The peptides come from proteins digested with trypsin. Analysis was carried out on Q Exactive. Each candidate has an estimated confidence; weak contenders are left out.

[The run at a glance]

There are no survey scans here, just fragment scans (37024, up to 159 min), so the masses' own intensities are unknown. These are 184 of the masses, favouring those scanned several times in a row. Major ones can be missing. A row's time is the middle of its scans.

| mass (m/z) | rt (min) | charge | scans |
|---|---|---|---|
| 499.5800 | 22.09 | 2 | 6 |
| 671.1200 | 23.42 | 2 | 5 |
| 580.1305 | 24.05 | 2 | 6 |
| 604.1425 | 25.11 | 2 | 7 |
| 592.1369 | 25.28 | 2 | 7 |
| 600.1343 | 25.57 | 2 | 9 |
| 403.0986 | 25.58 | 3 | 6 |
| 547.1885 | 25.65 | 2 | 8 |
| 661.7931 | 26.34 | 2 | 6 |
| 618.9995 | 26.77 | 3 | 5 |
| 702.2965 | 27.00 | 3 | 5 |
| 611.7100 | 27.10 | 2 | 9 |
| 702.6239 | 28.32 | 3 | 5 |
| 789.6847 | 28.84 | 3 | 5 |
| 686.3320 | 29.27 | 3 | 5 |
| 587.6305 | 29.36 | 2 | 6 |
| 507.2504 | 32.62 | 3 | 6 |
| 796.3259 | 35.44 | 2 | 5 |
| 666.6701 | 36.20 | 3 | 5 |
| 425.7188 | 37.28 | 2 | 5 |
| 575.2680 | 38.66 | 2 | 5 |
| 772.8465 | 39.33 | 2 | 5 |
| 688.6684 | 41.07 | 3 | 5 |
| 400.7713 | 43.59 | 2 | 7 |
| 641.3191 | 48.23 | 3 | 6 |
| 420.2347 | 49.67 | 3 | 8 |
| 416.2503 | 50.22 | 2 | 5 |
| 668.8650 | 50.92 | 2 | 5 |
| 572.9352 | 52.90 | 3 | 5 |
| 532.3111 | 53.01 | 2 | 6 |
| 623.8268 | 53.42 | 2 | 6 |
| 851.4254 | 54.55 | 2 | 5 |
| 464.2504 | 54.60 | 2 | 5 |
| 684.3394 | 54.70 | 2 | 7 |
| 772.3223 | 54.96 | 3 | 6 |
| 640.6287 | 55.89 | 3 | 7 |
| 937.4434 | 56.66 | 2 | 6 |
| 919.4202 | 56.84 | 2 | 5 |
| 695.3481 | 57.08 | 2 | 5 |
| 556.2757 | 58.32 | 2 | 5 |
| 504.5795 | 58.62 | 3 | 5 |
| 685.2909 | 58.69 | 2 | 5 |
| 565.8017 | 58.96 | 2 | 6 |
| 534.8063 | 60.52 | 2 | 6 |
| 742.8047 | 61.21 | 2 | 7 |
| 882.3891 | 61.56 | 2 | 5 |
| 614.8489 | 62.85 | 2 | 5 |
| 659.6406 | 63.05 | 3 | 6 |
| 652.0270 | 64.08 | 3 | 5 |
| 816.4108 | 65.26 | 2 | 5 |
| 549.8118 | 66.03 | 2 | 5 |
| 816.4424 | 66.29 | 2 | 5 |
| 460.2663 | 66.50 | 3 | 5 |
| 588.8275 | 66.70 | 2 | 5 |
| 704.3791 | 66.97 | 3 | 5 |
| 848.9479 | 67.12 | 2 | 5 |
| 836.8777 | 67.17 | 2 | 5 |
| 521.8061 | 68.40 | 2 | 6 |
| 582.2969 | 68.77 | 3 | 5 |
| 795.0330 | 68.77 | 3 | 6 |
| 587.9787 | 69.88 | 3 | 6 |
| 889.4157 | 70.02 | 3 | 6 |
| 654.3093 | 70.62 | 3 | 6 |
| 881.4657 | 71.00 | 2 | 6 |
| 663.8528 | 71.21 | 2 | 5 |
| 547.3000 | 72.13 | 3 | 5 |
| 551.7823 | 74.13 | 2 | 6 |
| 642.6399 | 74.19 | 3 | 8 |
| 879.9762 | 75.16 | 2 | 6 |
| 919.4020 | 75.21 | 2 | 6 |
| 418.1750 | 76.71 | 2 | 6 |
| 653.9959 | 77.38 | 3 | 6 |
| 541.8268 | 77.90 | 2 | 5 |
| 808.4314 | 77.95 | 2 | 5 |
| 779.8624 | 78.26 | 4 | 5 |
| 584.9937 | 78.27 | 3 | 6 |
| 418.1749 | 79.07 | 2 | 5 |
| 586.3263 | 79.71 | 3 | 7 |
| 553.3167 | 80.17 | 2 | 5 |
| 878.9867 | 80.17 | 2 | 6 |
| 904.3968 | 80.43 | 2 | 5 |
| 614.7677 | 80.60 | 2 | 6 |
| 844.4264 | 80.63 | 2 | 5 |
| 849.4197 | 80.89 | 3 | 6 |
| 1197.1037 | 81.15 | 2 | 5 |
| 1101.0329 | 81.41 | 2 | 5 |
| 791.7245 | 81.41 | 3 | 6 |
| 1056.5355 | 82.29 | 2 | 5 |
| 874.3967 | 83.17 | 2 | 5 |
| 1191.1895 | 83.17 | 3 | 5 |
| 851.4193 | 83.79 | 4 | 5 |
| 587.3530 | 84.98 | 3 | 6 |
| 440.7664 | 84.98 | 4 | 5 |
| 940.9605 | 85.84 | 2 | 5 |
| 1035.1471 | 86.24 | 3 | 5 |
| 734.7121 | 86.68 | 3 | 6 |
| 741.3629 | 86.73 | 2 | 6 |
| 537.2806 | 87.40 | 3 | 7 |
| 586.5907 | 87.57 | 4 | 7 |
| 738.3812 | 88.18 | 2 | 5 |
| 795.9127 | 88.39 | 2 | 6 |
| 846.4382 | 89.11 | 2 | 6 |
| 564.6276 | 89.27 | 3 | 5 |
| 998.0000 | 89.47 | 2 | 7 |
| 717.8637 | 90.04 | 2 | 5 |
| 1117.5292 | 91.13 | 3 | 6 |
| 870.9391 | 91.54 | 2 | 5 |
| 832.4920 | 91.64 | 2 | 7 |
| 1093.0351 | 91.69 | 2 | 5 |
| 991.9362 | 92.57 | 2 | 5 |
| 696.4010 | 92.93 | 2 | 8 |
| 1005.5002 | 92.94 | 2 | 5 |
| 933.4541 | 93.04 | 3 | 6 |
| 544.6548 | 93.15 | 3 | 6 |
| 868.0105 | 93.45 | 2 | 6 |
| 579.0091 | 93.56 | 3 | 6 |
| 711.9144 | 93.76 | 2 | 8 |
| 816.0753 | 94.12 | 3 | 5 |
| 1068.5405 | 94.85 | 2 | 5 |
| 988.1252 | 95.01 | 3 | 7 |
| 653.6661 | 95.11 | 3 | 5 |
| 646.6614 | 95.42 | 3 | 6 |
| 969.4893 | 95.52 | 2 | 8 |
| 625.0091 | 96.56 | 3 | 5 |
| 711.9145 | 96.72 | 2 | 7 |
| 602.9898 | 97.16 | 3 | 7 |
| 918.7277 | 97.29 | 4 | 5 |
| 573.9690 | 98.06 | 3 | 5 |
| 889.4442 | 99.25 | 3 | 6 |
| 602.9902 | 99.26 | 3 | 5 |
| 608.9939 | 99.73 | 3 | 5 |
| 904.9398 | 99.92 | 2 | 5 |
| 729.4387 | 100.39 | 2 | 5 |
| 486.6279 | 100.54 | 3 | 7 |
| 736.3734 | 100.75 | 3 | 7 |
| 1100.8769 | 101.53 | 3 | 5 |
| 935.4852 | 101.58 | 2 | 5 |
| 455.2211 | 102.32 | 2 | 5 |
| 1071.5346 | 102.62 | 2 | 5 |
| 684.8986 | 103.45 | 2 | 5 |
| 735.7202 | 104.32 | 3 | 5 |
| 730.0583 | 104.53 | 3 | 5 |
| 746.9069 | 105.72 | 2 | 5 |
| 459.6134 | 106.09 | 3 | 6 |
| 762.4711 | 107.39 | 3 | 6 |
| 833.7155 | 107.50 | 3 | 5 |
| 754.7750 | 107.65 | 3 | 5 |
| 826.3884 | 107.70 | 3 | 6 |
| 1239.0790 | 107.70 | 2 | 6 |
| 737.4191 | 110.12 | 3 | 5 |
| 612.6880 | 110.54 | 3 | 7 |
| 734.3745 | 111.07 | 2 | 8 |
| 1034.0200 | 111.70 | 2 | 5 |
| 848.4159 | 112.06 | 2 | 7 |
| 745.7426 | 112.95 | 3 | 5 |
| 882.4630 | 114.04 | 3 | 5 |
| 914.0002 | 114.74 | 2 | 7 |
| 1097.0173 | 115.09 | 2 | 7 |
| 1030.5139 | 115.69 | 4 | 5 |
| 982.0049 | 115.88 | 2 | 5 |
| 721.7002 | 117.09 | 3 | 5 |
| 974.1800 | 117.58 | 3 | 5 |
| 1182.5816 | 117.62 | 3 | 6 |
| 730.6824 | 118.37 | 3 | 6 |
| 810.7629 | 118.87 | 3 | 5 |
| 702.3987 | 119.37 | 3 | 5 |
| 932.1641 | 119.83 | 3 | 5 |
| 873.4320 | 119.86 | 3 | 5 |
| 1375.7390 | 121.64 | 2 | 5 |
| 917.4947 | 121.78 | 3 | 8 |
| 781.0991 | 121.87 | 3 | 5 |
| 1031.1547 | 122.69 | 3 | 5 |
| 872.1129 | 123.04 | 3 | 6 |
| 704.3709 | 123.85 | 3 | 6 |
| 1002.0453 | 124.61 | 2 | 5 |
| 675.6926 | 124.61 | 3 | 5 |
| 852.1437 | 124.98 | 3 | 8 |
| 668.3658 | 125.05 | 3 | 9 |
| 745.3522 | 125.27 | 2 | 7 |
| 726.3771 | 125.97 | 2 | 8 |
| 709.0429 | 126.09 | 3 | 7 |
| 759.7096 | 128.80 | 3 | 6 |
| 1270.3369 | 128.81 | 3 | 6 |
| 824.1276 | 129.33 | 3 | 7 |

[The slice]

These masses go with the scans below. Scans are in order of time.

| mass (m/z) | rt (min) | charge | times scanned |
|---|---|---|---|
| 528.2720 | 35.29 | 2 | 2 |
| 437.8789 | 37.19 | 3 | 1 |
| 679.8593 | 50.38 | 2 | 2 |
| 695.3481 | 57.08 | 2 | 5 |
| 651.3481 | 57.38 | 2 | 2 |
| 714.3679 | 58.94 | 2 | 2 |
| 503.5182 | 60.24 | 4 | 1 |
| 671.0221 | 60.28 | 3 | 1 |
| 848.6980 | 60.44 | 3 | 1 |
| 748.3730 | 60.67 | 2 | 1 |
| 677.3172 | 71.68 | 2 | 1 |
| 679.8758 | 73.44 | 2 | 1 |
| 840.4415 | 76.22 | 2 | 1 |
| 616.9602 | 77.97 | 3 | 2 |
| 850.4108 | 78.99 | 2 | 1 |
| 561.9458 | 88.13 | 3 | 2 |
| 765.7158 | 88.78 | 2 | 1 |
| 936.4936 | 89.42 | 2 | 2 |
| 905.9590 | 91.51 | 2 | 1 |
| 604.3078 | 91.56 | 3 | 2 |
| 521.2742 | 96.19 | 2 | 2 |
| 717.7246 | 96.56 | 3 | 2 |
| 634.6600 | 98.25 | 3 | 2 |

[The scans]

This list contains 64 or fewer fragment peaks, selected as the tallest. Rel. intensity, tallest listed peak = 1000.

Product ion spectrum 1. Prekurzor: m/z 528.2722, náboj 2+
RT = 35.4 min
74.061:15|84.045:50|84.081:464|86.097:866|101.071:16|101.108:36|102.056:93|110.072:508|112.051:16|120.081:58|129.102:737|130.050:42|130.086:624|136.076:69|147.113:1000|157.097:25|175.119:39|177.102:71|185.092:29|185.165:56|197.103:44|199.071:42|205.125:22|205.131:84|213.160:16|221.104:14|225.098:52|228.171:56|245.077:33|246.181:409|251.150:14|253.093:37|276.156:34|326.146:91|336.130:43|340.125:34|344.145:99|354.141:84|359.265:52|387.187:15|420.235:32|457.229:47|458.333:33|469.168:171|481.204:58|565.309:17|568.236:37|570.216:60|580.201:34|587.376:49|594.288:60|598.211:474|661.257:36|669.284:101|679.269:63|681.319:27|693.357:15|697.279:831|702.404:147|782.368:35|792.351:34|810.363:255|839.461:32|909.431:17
Fragment ions: y1+ +K = 147.113, y2+ +V = 246.181, y3+ +I = 359.265, y4+ +V = 458.333, y5+ +E = 587.376, y6+ +D = 702.404, y7+ +H = 839.461, y7++ = 420.235, b1+ +(ac)-S = 130.050, b3+ +SH = 354.141, b4+ +D = 469.168, b5+ +E = 598.211, b6+ +V = 697.279, b7+ +I = 810.363, b8+ +V = 909.431, y1-H2O+ = 129.102, y1-NH3+ = 130.086, y2-H2O+ = 228.171, b2-H2O+ = 199.071, b3-H2O+ = 336.130, b5-H2O+ = 580.201, b6-H2O+ = 679.269, b7-H2O+ = 792.351, a1+ = 102.056, a3+ = 326.146, a5+ = 570.216, a6+ = 669.284, a7+ = 782.368, internal VI-CO = 185.165, internal SH-CO = 197.103, internal VI = 213.160, internal SH = 225.098, internal DE = 245.077, internal HD = 253.093, internal SHD = 340.125, internal DEV = 344.145, internal DEVI = 457.229, internal HDEV = 481.204, Imm-E-H2O = 84.045, Imm-K-NH3 = 84.081, Imm-L/I = 86.097, Imm-K = 101.108, Imm-H = 110.072
Candidate: (ac)-SSHDEVIVK
Reliability: very high

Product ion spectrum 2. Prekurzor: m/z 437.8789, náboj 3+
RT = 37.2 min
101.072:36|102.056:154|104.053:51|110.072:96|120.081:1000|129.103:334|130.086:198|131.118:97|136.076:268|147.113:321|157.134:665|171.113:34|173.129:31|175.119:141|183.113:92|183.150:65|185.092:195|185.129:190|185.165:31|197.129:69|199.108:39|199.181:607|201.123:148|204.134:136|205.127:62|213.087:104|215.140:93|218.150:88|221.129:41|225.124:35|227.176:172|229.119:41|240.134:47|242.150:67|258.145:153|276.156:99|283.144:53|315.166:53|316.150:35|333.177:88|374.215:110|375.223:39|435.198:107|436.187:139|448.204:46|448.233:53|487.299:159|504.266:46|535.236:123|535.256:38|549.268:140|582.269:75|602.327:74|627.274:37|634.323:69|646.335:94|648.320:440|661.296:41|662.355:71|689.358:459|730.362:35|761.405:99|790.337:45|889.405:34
Fragment ions: y1+ +K = 147.113, y2+ +E = 276.156, y3+ +V = 375.223, y4+ +E = 504.266, y6+ +PE = 730.362, b4+ = 582.269, y1-H2O+ = 129.103, y1-NH3+ = 130.086, y2-H2O+ = 258.145, a2+ = 283.144, internal YRD = 435.198, Imm-E = 102.056, Imm-F = 120.081, Imm-Y = 136.076
Candidate: FYRDPEEVEK
Reliability: high

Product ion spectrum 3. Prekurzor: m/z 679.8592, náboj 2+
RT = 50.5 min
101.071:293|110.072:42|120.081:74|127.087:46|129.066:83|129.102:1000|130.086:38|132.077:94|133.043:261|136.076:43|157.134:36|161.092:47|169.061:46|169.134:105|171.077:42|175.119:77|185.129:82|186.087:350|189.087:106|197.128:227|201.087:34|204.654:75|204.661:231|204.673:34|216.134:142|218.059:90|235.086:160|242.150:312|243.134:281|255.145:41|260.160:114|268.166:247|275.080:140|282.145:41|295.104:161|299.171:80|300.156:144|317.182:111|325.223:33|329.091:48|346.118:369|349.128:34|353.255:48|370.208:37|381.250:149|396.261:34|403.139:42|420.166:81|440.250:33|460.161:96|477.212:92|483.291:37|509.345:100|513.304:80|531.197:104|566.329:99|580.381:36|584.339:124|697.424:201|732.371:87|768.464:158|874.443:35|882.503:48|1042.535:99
Fragment ions: y2+ +QL = 260.160, y4+ +C(cam)G = 477.212, b2+ +TS = 189.087, b3+ +K = 317.182, b5+ +PV = 513.304, b6+ +A = 584.339, b7+ +I = 697.424, b8+ +A = 768.464, b9+ +N = 882.503, b10+ +C(cam) = 1042.535, y2-H2O+ = 242.150, y2-NH3+ = 243.134, b2-H2O+ = 171.077, b3-H2O+ = 299.171, b3-NH3+ = 300.156, b6-H2O+ = 566.329, a2+ = 161.092, internal PVA = 268.166, internal KPV = 325.223, internal ANC(cam) = 346.118, internal AIAN = 370.208, internal PVAI = 381.250, internal KPVA = 396.261, internal ANC(cam)G = 403.139, internal NC(cam)GQ = 460.161, Imm-Q = 101.071, Imm-C(cam) = 133.043
Candidate: TSKPVAIANC(cam)GQL
Reliability: very high

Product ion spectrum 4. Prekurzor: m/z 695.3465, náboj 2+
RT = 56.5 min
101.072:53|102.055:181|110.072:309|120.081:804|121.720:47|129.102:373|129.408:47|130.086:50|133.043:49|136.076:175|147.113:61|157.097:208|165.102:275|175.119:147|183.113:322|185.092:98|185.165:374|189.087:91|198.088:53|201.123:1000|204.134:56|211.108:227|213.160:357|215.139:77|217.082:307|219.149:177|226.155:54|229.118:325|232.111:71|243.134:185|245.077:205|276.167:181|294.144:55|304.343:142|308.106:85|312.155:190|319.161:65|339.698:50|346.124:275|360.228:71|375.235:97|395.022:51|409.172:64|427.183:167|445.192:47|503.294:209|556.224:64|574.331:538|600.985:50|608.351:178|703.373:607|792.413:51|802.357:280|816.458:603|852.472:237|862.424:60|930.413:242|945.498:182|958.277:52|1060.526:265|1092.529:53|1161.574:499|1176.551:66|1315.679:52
Fragment ions: y1+ +R = 175.119, y2+ +T = 276.167, y3+ +V = 375.235, y4+ +Q = 503.294, y5+ +A = 574.331, y6+ +E = 703.373, y7+ +L = 816.458, y8+ +E = 945.498, y9+ +D = 1060.526, y10+ +T = 1161.574, b2+ +EV = 229.118, b4+ +TD = 445.192, b2-H2O+ = 211.108, b3-H2O+ = 312.155, b4-H2O+ = 427.183, b5-H2O+ = 556.224, a1+ = 102.055, a2+ = 201.123, internal TD-CO = 189.087, internal EL-CO = 215.139, internal TD = 217.082, internal EL = 243.134, internal DE = 245.077, internal TDE = 346.124, Imm-Q = 101.072
Candidate: EVTDELEAQVTR
Reliability: very high

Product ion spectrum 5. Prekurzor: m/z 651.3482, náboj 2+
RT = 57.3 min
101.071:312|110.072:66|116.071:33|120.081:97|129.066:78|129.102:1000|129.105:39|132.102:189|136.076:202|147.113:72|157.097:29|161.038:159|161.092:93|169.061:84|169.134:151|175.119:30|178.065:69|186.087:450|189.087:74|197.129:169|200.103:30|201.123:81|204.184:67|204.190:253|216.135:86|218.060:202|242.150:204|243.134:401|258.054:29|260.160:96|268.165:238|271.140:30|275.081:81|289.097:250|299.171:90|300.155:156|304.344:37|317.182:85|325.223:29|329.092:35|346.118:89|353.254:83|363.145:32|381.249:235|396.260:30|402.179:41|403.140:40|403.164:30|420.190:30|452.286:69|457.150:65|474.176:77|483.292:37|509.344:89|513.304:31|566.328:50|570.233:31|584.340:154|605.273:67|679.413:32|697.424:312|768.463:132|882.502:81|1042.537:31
Against scan 3, this peptide measures about 57.02 Da lighter. The peaks in common include scan 3's b2+, b3+, b5+, b6+, b7+, b8+, b9+ and y2+. Moved by the same mass: that scan's y4+ to 420.190.
Fragment ions: y1+ +L = 132.102, y2+ +Q = 260.160, y4+ +CG = 420.190, y6+ +AN = 605.273, b2+ +TS = 189.087, b3+ +K = 317.182, b5+ +PV = 513.304, b6+ +A = 584.340, b7+ +I = 697.424, b8+ +A = 768.463, b9+ +N = 882.502, b11+ +CG = 1042.537, y2-H2O+ = 242.150, y2-NH3+ = 243.134, y4-H2O+ = 402.179, y4-NH3+ = 403.164, b3-H2O+ = 299.171, b3-NH3+ = 300.155, b6-H2O+ = 566.328, b7-H2O+ = 679.413, a2+ = 161.092, internal PVA = 268.165, internal NCG = 275.081, internal ANC = 289.097, internal KPV = 325.223, internal ANCG = 346.118, internal PVAI = 381.249, internal KPVA = 396.260, internal NCGQ = 403.140, internal PVAIA = 452.286, Imm-Q = 101.071
Candidate: TSKPVAIANCGQL
Reliability: very high

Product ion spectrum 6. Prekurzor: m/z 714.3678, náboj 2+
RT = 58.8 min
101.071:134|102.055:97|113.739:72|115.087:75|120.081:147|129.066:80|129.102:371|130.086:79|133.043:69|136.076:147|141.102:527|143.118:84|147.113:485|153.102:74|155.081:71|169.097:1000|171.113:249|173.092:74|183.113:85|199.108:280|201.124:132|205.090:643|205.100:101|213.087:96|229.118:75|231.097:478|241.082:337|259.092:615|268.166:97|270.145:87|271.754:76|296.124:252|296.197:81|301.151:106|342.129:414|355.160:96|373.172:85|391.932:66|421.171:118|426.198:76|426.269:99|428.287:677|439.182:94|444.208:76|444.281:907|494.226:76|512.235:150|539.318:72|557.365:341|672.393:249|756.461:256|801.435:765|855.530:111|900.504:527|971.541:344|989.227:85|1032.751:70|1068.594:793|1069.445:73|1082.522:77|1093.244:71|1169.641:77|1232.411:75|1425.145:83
Fragment ions: y1+ +K = 147.113, y4+ +PTV = 444.281, y5+ +L = 557.365, y6+ +D = 672.393, y7+ +E = 801.435, y8+ +V = 900.504, y9+ +A = 971.541, y10+ +P = 1068.594, y11+ +T = 1169.641, b2+ +EE = 259.092, y1-H2O+ = 129.102, y1-NH3+ = 130.086, y4-H2O+ = 426.269, b2-H2O+ = 241.082, b3-H2O+ = 342.129, b4-H2O+ = 439.182, a1+ = 102.055, a2+ = 231.097, internal PA-CO = 141.102, internal AV-CO = 143.118, internal PA = 169.097, internal AV = 171.113, internal TV-H2O = 183.113, internal TP = 199.108, internal TV = 201.124, internal VE = 229.118, internal PAV = 268.166, internal TPA = 270.145, internal PAVED = 512.235
Candidate: EETPAVEDLPTVK
Reliability: very high

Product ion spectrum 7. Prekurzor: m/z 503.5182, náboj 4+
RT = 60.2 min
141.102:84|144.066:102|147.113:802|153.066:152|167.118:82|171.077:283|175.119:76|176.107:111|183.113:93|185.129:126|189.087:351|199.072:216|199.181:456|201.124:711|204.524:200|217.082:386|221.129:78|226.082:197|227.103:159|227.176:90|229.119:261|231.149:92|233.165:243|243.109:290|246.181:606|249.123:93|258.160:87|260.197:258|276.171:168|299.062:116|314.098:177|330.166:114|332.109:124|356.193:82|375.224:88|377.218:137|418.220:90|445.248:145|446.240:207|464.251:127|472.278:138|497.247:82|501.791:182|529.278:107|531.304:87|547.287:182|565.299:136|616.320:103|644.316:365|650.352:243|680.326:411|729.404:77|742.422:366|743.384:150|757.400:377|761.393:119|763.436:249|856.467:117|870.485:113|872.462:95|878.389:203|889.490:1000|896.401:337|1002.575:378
Fragment ions: y1+ +K = 147.113, y2+ +V = 246.181, y3+ +E = 375.224, y4+ +P = 472.278, y6+ +NR = 742.422, y7+ +F = 889.490, y7++ = 445.248, y8+ +I = 1002.575, y8++ = 501.791, b2+ +KF = 276.171, b3+ +T = 377.218, b4+ +S = 464.251, b5+ +T = 565.299, b6+ +D = 680.326, b8+ +TD = 896.401, y7-NH3+ = 872.462, b2-H2O+ = 258.160, b4-H2O+ = 446.240, b5-H2O+ = 547.287, b8-H2O+ = 878.389, b13-H2O++ = 761.393, internal TS-H2O = 171.077, internal TS = 189.087, internal TD-H2O = 199.072, internal II-CO = 199.181, internal DI-CO = 201.124, internal TD = 217.082, internal FT-CO = 221.129, internal PE = 227.103, internal II = 227.176, internal DI = 229.119, internal FT = 249.123, internal DTD-H2O = 314.098, internal TDI = 330.166, internal DTD = 332.109, internal FNR = 418.220, internal NRPE = 497.247, internal IFNR = 531.304
Candidate: KFTSTDTDIIFNRPEVK
Reliability: very high

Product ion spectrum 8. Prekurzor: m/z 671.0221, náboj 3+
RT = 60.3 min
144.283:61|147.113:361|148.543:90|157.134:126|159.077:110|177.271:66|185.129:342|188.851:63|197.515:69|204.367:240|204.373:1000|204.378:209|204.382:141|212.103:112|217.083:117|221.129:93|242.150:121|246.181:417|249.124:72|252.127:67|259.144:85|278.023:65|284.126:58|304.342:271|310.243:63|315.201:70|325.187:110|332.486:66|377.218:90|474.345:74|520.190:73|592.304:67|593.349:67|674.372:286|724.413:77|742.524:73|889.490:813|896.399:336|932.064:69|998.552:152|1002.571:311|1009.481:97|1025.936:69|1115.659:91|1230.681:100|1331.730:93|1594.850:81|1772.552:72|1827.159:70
The same neutral mass as scan 7, at another charge and at about the same time. Recurring here: scan 7's b3+, b8+, y1+, y2+, y7+ and y8+.
Fragment ions: y1+ +K = 147.113, y2+ +V = 246.181, y7+ = 889.490, y8+ +I = 1002.571, y9+ +I = 1115.659, y10+ +D = 1230.681, y11+ +T = 1331.730, b3+ +KFT = 377.218, b8+ = 896.399, b9+ +I = 1009.481, y6-H2O+ = 724.413, b2-NH3+ = 259.144
Candidate: KFTSTDTDIIFNRPEVK
Reliability: very high

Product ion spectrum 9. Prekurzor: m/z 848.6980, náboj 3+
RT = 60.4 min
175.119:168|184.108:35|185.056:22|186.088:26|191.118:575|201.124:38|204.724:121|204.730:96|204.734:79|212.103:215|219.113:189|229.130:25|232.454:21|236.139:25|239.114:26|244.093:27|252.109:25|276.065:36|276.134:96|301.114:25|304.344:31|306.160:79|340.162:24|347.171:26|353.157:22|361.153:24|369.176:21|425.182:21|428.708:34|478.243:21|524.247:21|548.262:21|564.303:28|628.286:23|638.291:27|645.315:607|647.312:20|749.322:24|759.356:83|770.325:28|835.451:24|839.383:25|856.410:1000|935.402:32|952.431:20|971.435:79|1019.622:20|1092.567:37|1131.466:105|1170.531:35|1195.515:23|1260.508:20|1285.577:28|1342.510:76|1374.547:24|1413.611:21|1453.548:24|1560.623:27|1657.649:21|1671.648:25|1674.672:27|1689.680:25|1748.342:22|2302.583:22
Fragment ions: y1+ +R = 175.119, y2+ +M = 306.160, y4+ +NQ = 548.262, y5+ +P = 645.315, y6+ +N = 759.356, y7+ +P = 856.410, y7++ = 428.708, y8+ +D = 971.435, y9+ +C(cam) = 1131.466, y10+ +E = 1260.508, y11+ +N = 1374.547, y12+ +W = 1560.623, y13+ +N = 1674.672, b2+ +AF = 219.113, b3+ +Q = 347.171, b10+ = 1170.531, b12+ +NE = 1413.611, y5-NH3+ = 628.286, y7-NH3+ = 839.383, y13-NH3+ = 1657.649, b14-NH3+ = 1671.648, a2+ = 191.118, internal PN-CO = 184.108, internal QG = 186.088, internal PN = 212.103, internal TH = 239.114, internal NE = 244.093, internal HN = 252.109, internal C(cam)D = 276.065, internal FQ = 276.134, internal QGD = 301.114, internal PNQ = 340.162, internal THN = 353.157
Candidate: AFQGDLTHNWNEC(cam)DPNPNQMR
Reliability: very high

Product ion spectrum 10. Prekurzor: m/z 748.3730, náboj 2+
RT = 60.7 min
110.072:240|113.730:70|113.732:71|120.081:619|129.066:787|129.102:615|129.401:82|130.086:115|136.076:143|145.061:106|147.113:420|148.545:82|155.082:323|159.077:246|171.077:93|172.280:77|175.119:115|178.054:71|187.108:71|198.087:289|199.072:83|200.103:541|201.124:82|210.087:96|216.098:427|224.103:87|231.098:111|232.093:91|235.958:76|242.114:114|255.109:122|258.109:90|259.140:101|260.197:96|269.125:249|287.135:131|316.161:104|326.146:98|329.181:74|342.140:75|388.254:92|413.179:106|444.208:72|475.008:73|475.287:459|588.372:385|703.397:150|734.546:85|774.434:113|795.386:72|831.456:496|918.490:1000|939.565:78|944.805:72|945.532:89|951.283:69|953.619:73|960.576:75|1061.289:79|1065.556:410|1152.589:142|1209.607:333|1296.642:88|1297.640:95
Fragment ions: y1+ +K = 147.113, y2+ +L = 260.197, y3+ +Q = 388.254, y4+ +S = 475.287, y5+ +L = 588.372, y6+ +D = 703.397, y7+ +A = 774.434, y8+ +G = 831.456, y9+ +S = 918.490, y10+ +F = 1065.556, y11+ +S = 1152.589, y12+ +G = 1209.607, y13+ +S = 1296.642, b2+ +AG = 129.066, b3+ +A = 200.103, b4+ +S = 287.135, y1-H2O+ = 129.102, y1-NH3+ = 130.086, b4-H2O+ = 269.125, b5-H2O+ = 326.146, b6-H2O+ = 413.179, a4+ = 259.140, internal SG = 145.061, internal AS = 159.077, internal SQ-H2O = 198.087, internal LS = 201.124, internal SQ = 216.098, internal SGS = 232.093, internal LSQ = 329.181, internal DLSQ = 444.208, Imm-F = 120.081, y13+ M+1 = 1297.640
Candidate: AGASGSFSGADLSQLK
Reliability: very high

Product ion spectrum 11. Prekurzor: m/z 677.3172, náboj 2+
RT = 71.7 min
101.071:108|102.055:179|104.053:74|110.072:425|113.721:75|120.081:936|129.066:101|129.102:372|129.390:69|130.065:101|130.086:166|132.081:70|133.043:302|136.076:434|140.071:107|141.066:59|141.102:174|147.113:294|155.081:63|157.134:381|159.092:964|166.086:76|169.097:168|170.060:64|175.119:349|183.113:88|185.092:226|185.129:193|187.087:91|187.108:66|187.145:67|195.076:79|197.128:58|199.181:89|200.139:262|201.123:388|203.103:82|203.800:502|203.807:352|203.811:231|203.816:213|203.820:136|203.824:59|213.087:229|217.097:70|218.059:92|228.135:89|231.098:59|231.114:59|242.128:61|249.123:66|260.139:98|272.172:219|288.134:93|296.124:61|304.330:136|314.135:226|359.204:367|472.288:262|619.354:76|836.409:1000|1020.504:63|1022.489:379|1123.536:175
Fragment ions: y1+ +R = 175.119, y2+ +P = 272.172, y3+ +S = 359.204, y4+ +I = 472.288, y5+ +F = 619.354, y7+ +C(cam)G = 836.409, y8+ +W = 1022.489, y9+ +T = 1123.536, b2+ +ET = 231.098, b2-H2O+ = 213.087, b3-H2O+ = 314.135, a1+ = 102.055, a2+ = 203.103, internal IS-H2O = 183.113, internal SP = 185.092, internal IS = 201.123, internal C(cam)G = 218.059, internal TW-CO = 260.139, internal TW = 288.134, Imm-F = 120.081, Imm-C(cam) = 133.043, Imm-W = 159.092
Candidate: ETTWC(cam)GFISPR
Reliability: very high

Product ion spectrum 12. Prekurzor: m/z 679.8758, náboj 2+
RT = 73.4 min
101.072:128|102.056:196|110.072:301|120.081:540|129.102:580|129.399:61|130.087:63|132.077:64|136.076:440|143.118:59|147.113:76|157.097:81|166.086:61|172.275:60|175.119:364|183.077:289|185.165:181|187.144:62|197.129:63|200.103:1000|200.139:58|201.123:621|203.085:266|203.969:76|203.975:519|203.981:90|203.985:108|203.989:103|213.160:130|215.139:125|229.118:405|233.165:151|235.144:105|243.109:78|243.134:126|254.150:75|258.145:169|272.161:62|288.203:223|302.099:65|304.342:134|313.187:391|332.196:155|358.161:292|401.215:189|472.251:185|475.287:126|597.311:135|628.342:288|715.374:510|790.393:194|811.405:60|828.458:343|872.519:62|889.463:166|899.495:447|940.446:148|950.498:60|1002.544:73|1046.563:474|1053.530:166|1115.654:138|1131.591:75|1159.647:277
Fragment ions: y1+ +R = 175.119, y3+ +PE = 401.215, y4+ +A = 472.251, y6+ +GV = 628.342, y7+ +S = 715.374, y8+ +L = 828.458, y9+ +A = 899.495, y10+ +F = 1046.563, y11+ +L = 1159.647, b2+ +AQ = 200.103, b3+ +L = 313.187, b2-NH3+ = 183.077, internal ALS-H2O = 254.150, internal LSG = 258.145, internal ALS = 272.161, internal LFA = 332.196, Imm-Q = 101.072, Imm-E = 102.056, Imm-F = 120.081
Candidate: AQLFALSGVAPER
Reliability: very high

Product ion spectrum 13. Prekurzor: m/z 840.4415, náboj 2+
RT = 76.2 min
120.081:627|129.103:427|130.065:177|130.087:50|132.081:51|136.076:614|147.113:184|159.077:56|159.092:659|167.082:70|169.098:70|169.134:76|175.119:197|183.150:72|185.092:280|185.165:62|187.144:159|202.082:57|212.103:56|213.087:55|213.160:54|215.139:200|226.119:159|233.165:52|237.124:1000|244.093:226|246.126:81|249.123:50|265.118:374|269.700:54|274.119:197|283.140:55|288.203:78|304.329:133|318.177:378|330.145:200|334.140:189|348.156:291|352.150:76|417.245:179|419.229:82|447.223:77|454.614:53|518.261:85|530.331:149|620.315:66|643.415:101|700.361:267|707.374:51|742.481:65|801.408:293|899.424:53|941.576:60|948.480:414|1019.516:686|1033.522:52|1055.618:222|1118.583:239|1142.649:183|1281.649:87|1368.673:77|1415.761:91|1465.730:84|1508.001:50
Fragment ions: y1+ +K = 147.113, y3+ +GN = 318.177, y4+ +V = 417.245, y5+ +L = 530.331, y6+ +I = 643.415, y7+ +V = 742.481, y9+ +AQ = 941.576, y10+ +N = 1055.618, y11+ +S = 1142.649, y13+ +SW = 1415.761, b2+ +TY = 265.118, b3+ +S = 352.150, y1-H2O+ = 129.103, y1-NH3+ = 130.087, b3-H2O+ = 334.140, a2+ = 237.124, Imm-Y = 136.076, Imm-W = 159.092
Candidate: TYSWSNAQVILVGNK
Reliability: very high

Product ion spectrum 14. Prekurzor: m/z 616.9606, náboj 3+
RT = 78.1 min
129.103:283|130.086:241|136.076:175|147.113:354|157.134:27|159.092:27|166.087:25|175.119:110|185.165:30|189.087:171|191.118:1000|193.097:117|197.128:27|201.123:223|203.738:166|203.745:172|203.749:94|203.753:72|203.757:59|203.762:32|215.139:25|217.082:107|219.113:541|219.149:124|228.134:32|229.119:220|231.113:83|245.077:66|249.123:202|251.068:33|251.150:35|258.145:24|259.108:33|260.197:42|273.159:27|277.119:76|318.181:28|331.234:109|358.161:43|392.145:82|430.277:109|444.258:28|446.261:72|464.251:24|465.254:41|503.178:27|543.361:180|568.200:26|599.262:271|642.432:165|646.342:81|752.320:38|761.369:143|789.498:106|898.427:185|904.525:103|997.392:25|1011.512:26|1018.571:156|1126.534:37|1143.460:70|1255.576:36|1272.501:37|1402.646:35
Fragment ions: y1+ +K = 147.113, y2+ +I = 260.197, y3+ +A = 331.234, y4+ +D = 446.261, y6+ +AE = 646.342, y7+ +D = 761.369, y8+ +H = 898.427, y9+ +L = 1011.512, y10+ +D = 1126.534, y11+ +E = 1255.576, y12+ +F = 1402.646, b2+ +AF = 219.113, b3+ +V = 318.181, y1-H2O+ = 129.103, y1-NH3+ = 130.086, a2+ = 191.118, internal EDL = 358.161, internal FED = 392.145
Candidate: AFVEFEDLHDAEDAIK
Reliability: very high

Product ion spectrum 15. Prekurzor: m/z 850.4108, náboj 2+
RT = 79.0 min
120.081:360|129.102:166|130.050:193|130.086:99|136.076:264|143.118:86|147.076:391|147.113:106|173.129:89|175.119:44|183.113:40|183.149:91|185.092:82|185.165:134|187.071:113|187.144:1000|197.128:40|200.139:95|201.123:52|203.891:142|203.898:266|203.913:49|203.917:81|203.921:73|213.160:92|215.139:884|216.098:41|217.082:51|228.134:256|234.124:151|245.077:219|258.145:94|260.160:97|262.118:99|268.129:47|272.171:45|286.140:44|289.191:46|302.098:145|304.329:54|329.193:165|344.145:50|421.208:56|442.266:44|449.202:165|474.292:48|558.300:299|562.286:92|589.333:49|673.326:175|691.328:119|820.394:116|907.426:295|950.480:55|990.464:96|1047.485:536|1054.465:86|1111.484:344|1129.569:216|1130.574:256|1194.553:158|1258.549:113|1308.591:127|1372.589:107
Fragment ions: y1+ +R = 175.119, y2+ +P = 272.171, y3+ +G = 329.193, y5+ +TQ = 558.300, y6+ +D = 673.326, y7+ +F = 820.394, y8+ +S = 907.426, y9+ +M(ox) = 1054.465, y10+ +G = 1111.484, y11+ +F = 1258.549, y12+ +N = 1372.589, b2+ +TL = 215.139, b4+ +LN = 442.266, b5+ +F = 589.333, y9-CH4SO+ = 990.464, y10-CH4SO+ = 1047.485, y11-CH4SO+ = 1194.553, y12-CH4SO+ = 1308.591, b2-H2O+ = 197.128, a2+ = 187.144, internal LN-CO = 200.139, internal DT = 217.082, internal LN = 228.134, internal NF-CO = 234.124, internal NF = 262.118, Imm-F = 120.081
Candidate: TLLNFGM(ox)SFDTQGPR
Reliability: very high

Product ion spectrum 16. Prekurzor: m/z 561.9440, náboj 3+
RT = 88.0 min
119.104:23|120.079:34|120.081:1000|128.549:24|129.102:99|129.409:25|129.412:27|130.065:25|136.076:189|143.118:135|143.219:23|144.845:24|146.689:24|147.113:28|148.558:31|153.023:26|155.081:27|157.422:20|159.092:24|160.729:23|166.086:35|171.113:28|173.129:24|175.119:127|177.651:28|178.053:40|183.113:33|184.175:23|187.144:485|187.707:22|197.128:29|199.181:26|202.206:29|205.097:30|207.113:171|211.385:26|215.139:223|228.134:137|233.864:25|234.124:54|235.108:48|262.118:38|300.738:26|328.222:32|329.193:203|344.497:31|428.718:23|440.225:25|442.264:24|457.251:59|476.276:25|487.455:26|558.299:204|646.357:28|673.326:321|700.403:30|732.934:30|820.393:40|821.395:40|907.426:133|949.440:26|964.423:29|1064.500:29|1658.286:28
Relative to scan 15, the neutral mass is about 16.00 Da lighter. Recurring here: scan 15's b2+, b4+, y1+, y3+, y5+, y6+, y7+ and y8+.
Fragment ions: y1+ +R = 175.119, y3+ +GP = 329.193, y4+ +Q = 457.251, y5+ +T = 558.299, y6+ +D = 673.326, y7+ +F = 820.393, y8+ +S = 907.426, b2+ +TL = 215.139, b3+ +L = 328.222, b4+ +N = 442.264, b6+ +FG = 646.357, y4-NH3+ = 440.225, b2-H2O+ = 197.128, a2+ = 187.144, internal GP = 155.081, internal FG = 205.097, internal SF-CO = 207.113, internal LN = 228.134, internal NF-CO = 234.124, internal SF = 235.108, internal NF = 262.118, Imm-F = 120.081, y7+ M+1 = 821.395
Candidate: TLLNFGMSFDTQGPR
Reliability: very high

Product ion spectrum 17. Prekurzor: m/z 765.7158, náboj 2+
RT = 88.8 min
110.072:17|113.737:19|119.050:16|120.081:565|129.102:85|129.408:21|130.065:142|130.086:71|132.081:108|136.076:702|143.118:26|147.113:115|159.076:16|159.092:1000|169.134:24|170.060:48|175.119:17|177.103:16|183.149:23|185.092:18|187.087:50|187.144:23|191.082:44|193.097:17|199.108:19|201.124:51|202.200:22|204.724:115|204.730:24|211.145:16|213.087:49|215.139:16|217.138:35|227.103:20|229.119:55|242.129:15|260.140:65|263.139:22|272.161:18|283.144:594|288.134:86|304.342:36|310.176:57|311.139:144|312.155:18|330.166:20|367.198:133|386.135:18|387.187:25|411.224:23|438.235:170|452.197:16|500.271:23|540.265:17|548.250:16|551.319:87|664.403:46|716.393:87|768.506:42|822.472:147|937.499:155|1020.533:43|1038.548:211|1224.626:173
Fragment ions: none
Candidate: unidentified

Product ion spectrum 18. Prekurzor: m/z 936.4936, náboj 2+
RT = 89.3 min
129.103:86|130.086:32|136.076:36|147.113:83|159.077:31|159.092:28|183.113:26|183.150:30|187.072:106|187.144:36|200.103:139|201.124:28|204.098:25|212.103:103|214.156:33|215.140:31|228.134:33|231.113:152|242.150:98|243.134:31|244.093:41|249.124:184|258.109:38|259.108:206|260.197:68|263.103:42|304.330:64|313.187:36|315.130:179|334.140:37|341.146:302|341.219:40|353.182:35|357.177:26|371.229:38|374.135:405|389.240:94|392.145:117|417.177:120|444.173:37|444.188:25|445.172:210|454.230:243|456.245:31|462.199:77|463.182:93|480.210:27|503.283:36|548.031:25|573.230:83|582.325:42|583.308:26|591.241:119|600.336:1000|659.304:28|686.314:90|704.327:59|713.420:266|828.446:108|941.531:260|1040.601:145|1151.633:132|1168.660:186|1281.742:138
Fragment ions: y1+ +K = 147.113, y2+ +I = 260.197, y3+ +E = 389.240, y4+ +N = 503.283, y5+ +P = 600.336, y6+ +I = 713.420, y7+ +D = 828.446, y8+ +L = 941.531, y9+ +V = 1040.601, y10+ +Q = 1168.660, y11+ +I = 1281.742, b3+ +EFD = 392.145, b4+ +A = 463.182, b5+ +Q = 591.241, b6+ +I = 704.327, y1-H2O+ = 129.103, y1-NH3+ = 130.086, y3-H2O+ = 371.229, y5-H2O+ = 582.325, y5-NH3+ = 583.308, y10-NH3+ = 1151.633, b2-H2O+ = 259.108, b3-H2O+ = 374.135, b4-H2O+ = 445.172, b5-H2O+ = 573.230, b6-H2O+ = 686.314, a2+ = 249.124, internal DA-CO = 159.077, internal DA = 187.072, internal AQ = 200.103, internal PN = 212.103, internal QI-CO = 214.156, internal EI-CO = 215.140, internal QV = 228.134, internal QI = 242.150, internal EI = 243.134, internal NE = 244.093, internal FD = 263.103, internal AQI = 313.187, internal DAQ = 315.130, internal FDA = 334.140, internal PNE = 341.146, internal IQV = 341.219, internal NEI = 357.177, internal IPNE = 454.230, internal QVLD = 456.245, internal FDAQ = 462.199
Candidate: EFDAQIQVLDIPNEIK
Reliability: very high

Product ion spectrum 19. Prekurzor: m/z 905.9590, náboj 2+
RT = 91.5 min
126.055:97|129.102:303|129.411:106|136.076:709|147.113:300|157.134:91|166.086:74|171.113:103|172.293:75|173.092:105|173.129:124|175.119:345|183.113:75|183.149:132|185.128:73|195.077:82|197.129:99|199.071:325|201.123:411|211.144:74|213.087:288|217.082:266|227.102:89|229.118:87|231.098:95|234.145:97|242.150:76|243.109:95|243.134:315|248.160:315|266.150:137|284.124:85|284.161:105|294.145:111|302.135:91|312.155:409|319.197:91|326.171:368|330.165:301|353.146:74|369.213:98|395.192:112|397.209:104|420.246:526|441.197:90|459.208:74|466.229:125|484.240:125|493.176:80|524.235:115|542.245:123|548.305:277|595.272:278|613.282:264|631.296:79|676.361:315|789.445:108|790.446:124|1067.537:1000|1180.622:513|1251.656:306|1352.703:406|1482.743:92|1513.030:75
Fragment ions: y1+ +K = 147.113, y2+ +T = 248.160, y3+ +A = 319.197, y4+ +T = 420.246, y5+ +Q = 548.305, y6+ +Q = 676.361, y7+ +L = 789.445, y9+ +YD = 1067.537, y10+ +L = 1180.622, y11+ +A = 1251.656, y12+ +T = 1352.703, b2+ +ES = 217.082, b3+ +L = 330.165, b4+ +E = 459.208, b6+ +TA = 631.296, y1-H2O+ = 129.102, b2-H2O+ = 199.071, b3-H2O+ = 312.155, b4-H2O+ = 441.197, b5-H2O+ = 542.245, b6-H2O+ = 613.282, internal AL-CO = 157.134, internal TA = 173.092, internal SL-CO = 173.129, internal SL-H2O = 183.113, internal AL = 185.128, internal SL = 201.123, internal ET-H2O = 213.087, internal DL = 229.118, internal ET = 231.098, internal LQ = 242.150, internal LE = 243.134, internal ETA-H2O = 284.124, internal ETA = 302.135, Imm-Y = 136.076
Candidate: ESLETALYDLQQTATK
Reliability: very high

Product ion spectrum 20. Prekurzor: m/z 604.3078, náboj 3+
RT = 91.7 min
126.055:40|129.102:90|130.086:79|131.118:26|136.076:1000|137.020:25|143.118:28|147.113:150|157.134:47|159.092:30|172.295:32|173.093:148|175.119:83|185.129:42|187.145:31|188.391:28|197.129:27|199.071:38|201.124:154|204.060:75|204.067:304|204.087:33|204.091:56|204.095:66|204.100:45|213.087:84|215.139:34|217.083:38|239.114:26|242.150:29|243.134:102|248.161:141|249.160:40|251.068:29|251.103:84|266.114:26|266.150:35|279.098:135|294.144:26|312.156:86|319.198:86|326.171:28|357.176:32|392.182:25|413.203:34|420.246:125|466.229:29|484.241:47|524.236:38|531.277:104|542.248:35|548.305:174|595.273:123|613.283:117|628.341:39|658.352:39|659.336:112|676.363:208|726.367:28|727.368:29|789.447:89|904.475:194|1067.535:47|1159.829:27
Same neutral mass as scan 19, at another charge and at about the same time. The peaks in common include scan 19's y1+, y2+, y3+, y4+, y5+, y6+, y7+ and y9+.
Fragment ions: y1+ +K = 147.113, y2+ +T = 248.161, y3+ +A = 319.198, y4+ +T = 420.246, y5+ +Q = 548.305, y6+ +Q = 676.363, y7+ +L = 789.447, y8+ +D = 904.475, y9+ +Y = 1067.535, b2+ +ES = 217.083, y1-H2O+ = 129.102, y1-NH3+ = 130.086, y5-NH3+ = 531.277, y6-H2O+ = 658.352, y6-NH3+ = 659.336, b2-H2O+ = 199.071, b3-H2O+ = 312.156, b5-H2O+ = 542.248, b6-H2O+ = 613.283, b7-H2O+ = 726.367, internal AL-CO = 157.134, internal TA = 173.093, internal AL = 185.129, internal SL = 201.124, internal LE-CO = 215.139, internal LQ = 242.150, internal LE = 243.134, internal YD-CO = 251.103, internal YD = 279.098, internal DLQ = 357.176, internal LYD = 392.182, Imm-Y = 136.076
Candidate: ESLETALYDLQQTATK
Reliability: very high

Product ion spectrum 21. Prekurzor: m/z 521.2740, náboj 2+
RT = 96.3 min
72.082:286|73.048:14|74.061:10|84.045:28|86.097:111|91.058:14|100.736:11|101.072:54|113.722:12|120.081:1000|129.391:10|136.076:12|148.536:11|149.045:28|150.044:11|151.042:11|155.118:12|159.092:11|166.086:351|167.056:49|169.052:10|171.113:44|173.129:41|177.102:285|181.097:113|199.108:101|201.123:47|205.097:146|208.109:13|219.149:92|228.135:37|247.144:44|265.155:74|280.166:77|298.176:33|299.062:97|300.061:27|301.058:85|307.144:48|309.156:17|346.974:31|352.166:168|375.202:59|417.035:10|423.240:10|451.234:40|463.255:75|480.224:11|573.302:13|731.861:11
Fragment ions: y1+ +F = 166.086, y2+ +V = 265.155, y4+ +PT = 463.255, b2+ +GF = 205.097, b3+ +F = 352.166, b4+ +V = 451.234, y2-H2O+ = 247.144, y5-H2O+ = 573.302, a2+ = 177.102, a4+ = 423.240, internal PT-CO = 171.113, internal TV-CO = 173.129, internal PT-H2O = 181.097, internal PT = 199.108, internal TV = 201.123, internal VQ = 228.135, internal PTV-H2O = 280.166, internal PTV = 298.176, internal FVQ = 375.202, Imm-V = 72.082, Imm-T = 74.061, Imm-Q-NH3 = 84.045, Imm-Q = 101.072, Imm-F = 120.081
Candidate: GFFVQPTVF
Reliability: very high

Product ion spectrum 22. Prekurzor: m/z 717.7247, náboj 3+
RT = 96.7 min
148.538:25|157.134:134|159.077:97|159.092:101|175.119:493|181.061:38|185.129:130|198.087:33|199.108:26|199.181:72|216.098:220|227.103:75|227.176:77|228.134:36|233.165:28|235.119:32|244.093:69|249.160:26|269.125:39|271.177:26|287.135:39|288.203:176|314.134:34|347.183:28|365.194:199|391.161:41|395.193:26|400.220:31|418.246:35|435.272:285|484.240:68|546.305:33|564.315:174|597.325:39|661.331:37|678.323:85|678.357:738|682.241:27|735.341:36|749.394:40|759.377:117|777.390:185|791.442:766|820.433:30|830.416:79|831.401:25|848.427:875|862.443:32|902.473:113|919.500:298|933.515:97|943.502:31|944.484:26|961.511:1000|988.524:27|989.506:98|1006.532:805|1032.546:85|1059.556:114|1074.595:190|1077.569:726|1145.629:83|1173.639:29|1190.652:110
Fragment ions: y1+ +R = 175.119, y2+ +I = 288.203, y3+ +F = 435.272, y4+ +E = 564.315, y5+ +N = 678.357, y6+ +L = 791.442, y7+ +Q = 919.500, y8+ +S = 1006.532, y9+ +A = 1077.569, y10+ +I = 1190.652, b2+ +LN = 228.134, b3+ +H = 365.194, b6+ +PES = 678.323, b7+ +V = 777.390, b8+ +A = 848.427, b9+ +L = 961.511, b10+ +I = 1074.595, b11+ +A = 1145.629, y2-NH3+ = 271.177, y3-NH3+ = 418.246, y4-H2O+ = 546.305, y5-NH3+ = 661.331, y7-NH3+ = 902.473, y8-H2O+ = 988.524, y8-NH3+ = 989.506, y9-H2O+ = 1059.556, b3-H2O+ = 347.183, b7-H2O+ = 759.377, b8-H2O+ = 830.416, b8-NH3+ = 831.401, b9-H2O+ = 943.502, b9-NH3+ = 944.484, a7+ = 749.394, a8+ = 820.433, a9+ = 933.515, internal AL-CO = 157.134, internal AS = 159.077, internal AL = 185.129, internal SQ-H2O = 198.087, internal PE-CO = 199.108, internal LI-CO = 199.181, internal SQ = 216.098, internal PE = 227.103, internal LI = 227.176, internal HP = 235.119, internal NE = 244.093, internal ASQ-H2O = 269.125, internal ASQ = 287.135, internal PES = 314.134, internal NEF = 391.161, internal IASQ = 400.220, internal PESVA = 484.240, internal PESVAL = 597.325
Candidate: LNHPESVALIASQLNEFIR
Reliability: very high

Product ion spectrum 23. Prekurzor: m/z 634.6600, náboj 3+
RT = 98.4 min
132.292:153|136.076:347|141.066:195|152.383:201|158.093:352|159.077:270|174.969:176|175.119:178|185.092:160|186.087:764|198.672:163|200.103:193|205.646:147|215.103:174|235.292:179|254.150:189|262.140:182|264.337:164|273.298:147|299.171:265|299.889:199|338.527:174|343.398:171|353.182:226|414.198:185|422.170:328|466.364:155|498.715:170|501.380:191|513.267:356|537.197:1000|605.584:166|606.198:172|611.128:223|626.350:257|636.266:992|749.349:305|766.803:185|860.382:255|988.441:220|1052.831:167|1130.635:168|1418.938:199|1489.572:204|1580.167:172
Fragment ions: y2+ +DK = 262.140, y3+ +C(cam) = 422.170, y4+ +D = 537.197, y5+ +V = 636.266, y6+ +L = 749.349, b2+ +NA = 186.087, b3+ +I = 299.171, b4+ +D = 414.198, b5+ +V = 513.267, b6+ +I = 626.350, y7-NH3+ = 860.382, y8-NH3+ = 988.441, a2+ = 158.093, internal SA-H2O = 141.066, internal SA = 159.077, internal AQ = 200.103, internal DV = 215.103
Candidate: NAIDVILSAQQLVDC(cam)DK
Reliability: very high

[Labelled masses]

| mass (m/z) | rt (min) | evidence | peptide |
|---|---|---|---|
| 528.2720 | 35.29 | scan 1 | (ac)-SSHDEVIVK |
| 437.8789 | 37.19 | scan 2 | FYRDPEEVEK |
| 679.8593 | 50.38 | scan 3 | TSKPVAIANC(cam)GQL |
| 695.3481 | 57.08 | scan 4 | EVTDELEAQVTR |
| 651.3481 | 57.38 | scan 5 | TSKPVAIANCGQL |
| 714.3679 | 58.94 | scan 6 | EETPAVEDLPTVK |
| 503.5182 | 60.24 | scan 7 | KFTSTDTDIIFNRPEVK |
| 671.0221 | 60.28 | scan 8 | KFTSTDTDIIFNRPEVK |
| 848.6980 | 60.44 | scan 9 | AFQGDLTHNWNEC(cam)DPNPNQMR |
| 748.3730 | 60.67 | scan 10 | AGASGSFSGADLSQLK |
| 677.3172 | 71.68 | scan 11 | ETTWC(cam)GFISPR |
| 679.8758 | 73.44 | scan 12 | AQLFALSGVAPER |
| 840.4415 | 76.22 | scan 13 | TYSWSNAQVILVGNK |
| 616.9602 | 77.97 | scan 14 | AFVEFEDLHDAEDAIK |
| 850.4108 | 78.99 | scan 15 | TLLNFGM(ox)SFDTQGPR |
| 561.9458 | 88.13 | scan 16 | TLLNFGMSFDTQGPR |
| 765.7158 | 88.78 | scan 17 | unknown |
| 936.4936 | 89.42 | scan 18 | EFDAQIQVLDIPNEIK |
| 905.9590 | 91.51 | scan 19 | ESLETALYDLQQTATK |
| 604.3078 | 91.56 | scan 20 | ESLETALYDLQQTATK |
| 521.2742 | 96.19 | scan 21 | GFFVQPTVF |
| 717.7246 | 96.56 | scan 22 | LNHPESVALIASQLNEFIR |
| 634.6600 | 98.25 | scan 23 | NAIDVILSAQQLVDC(cam)DK |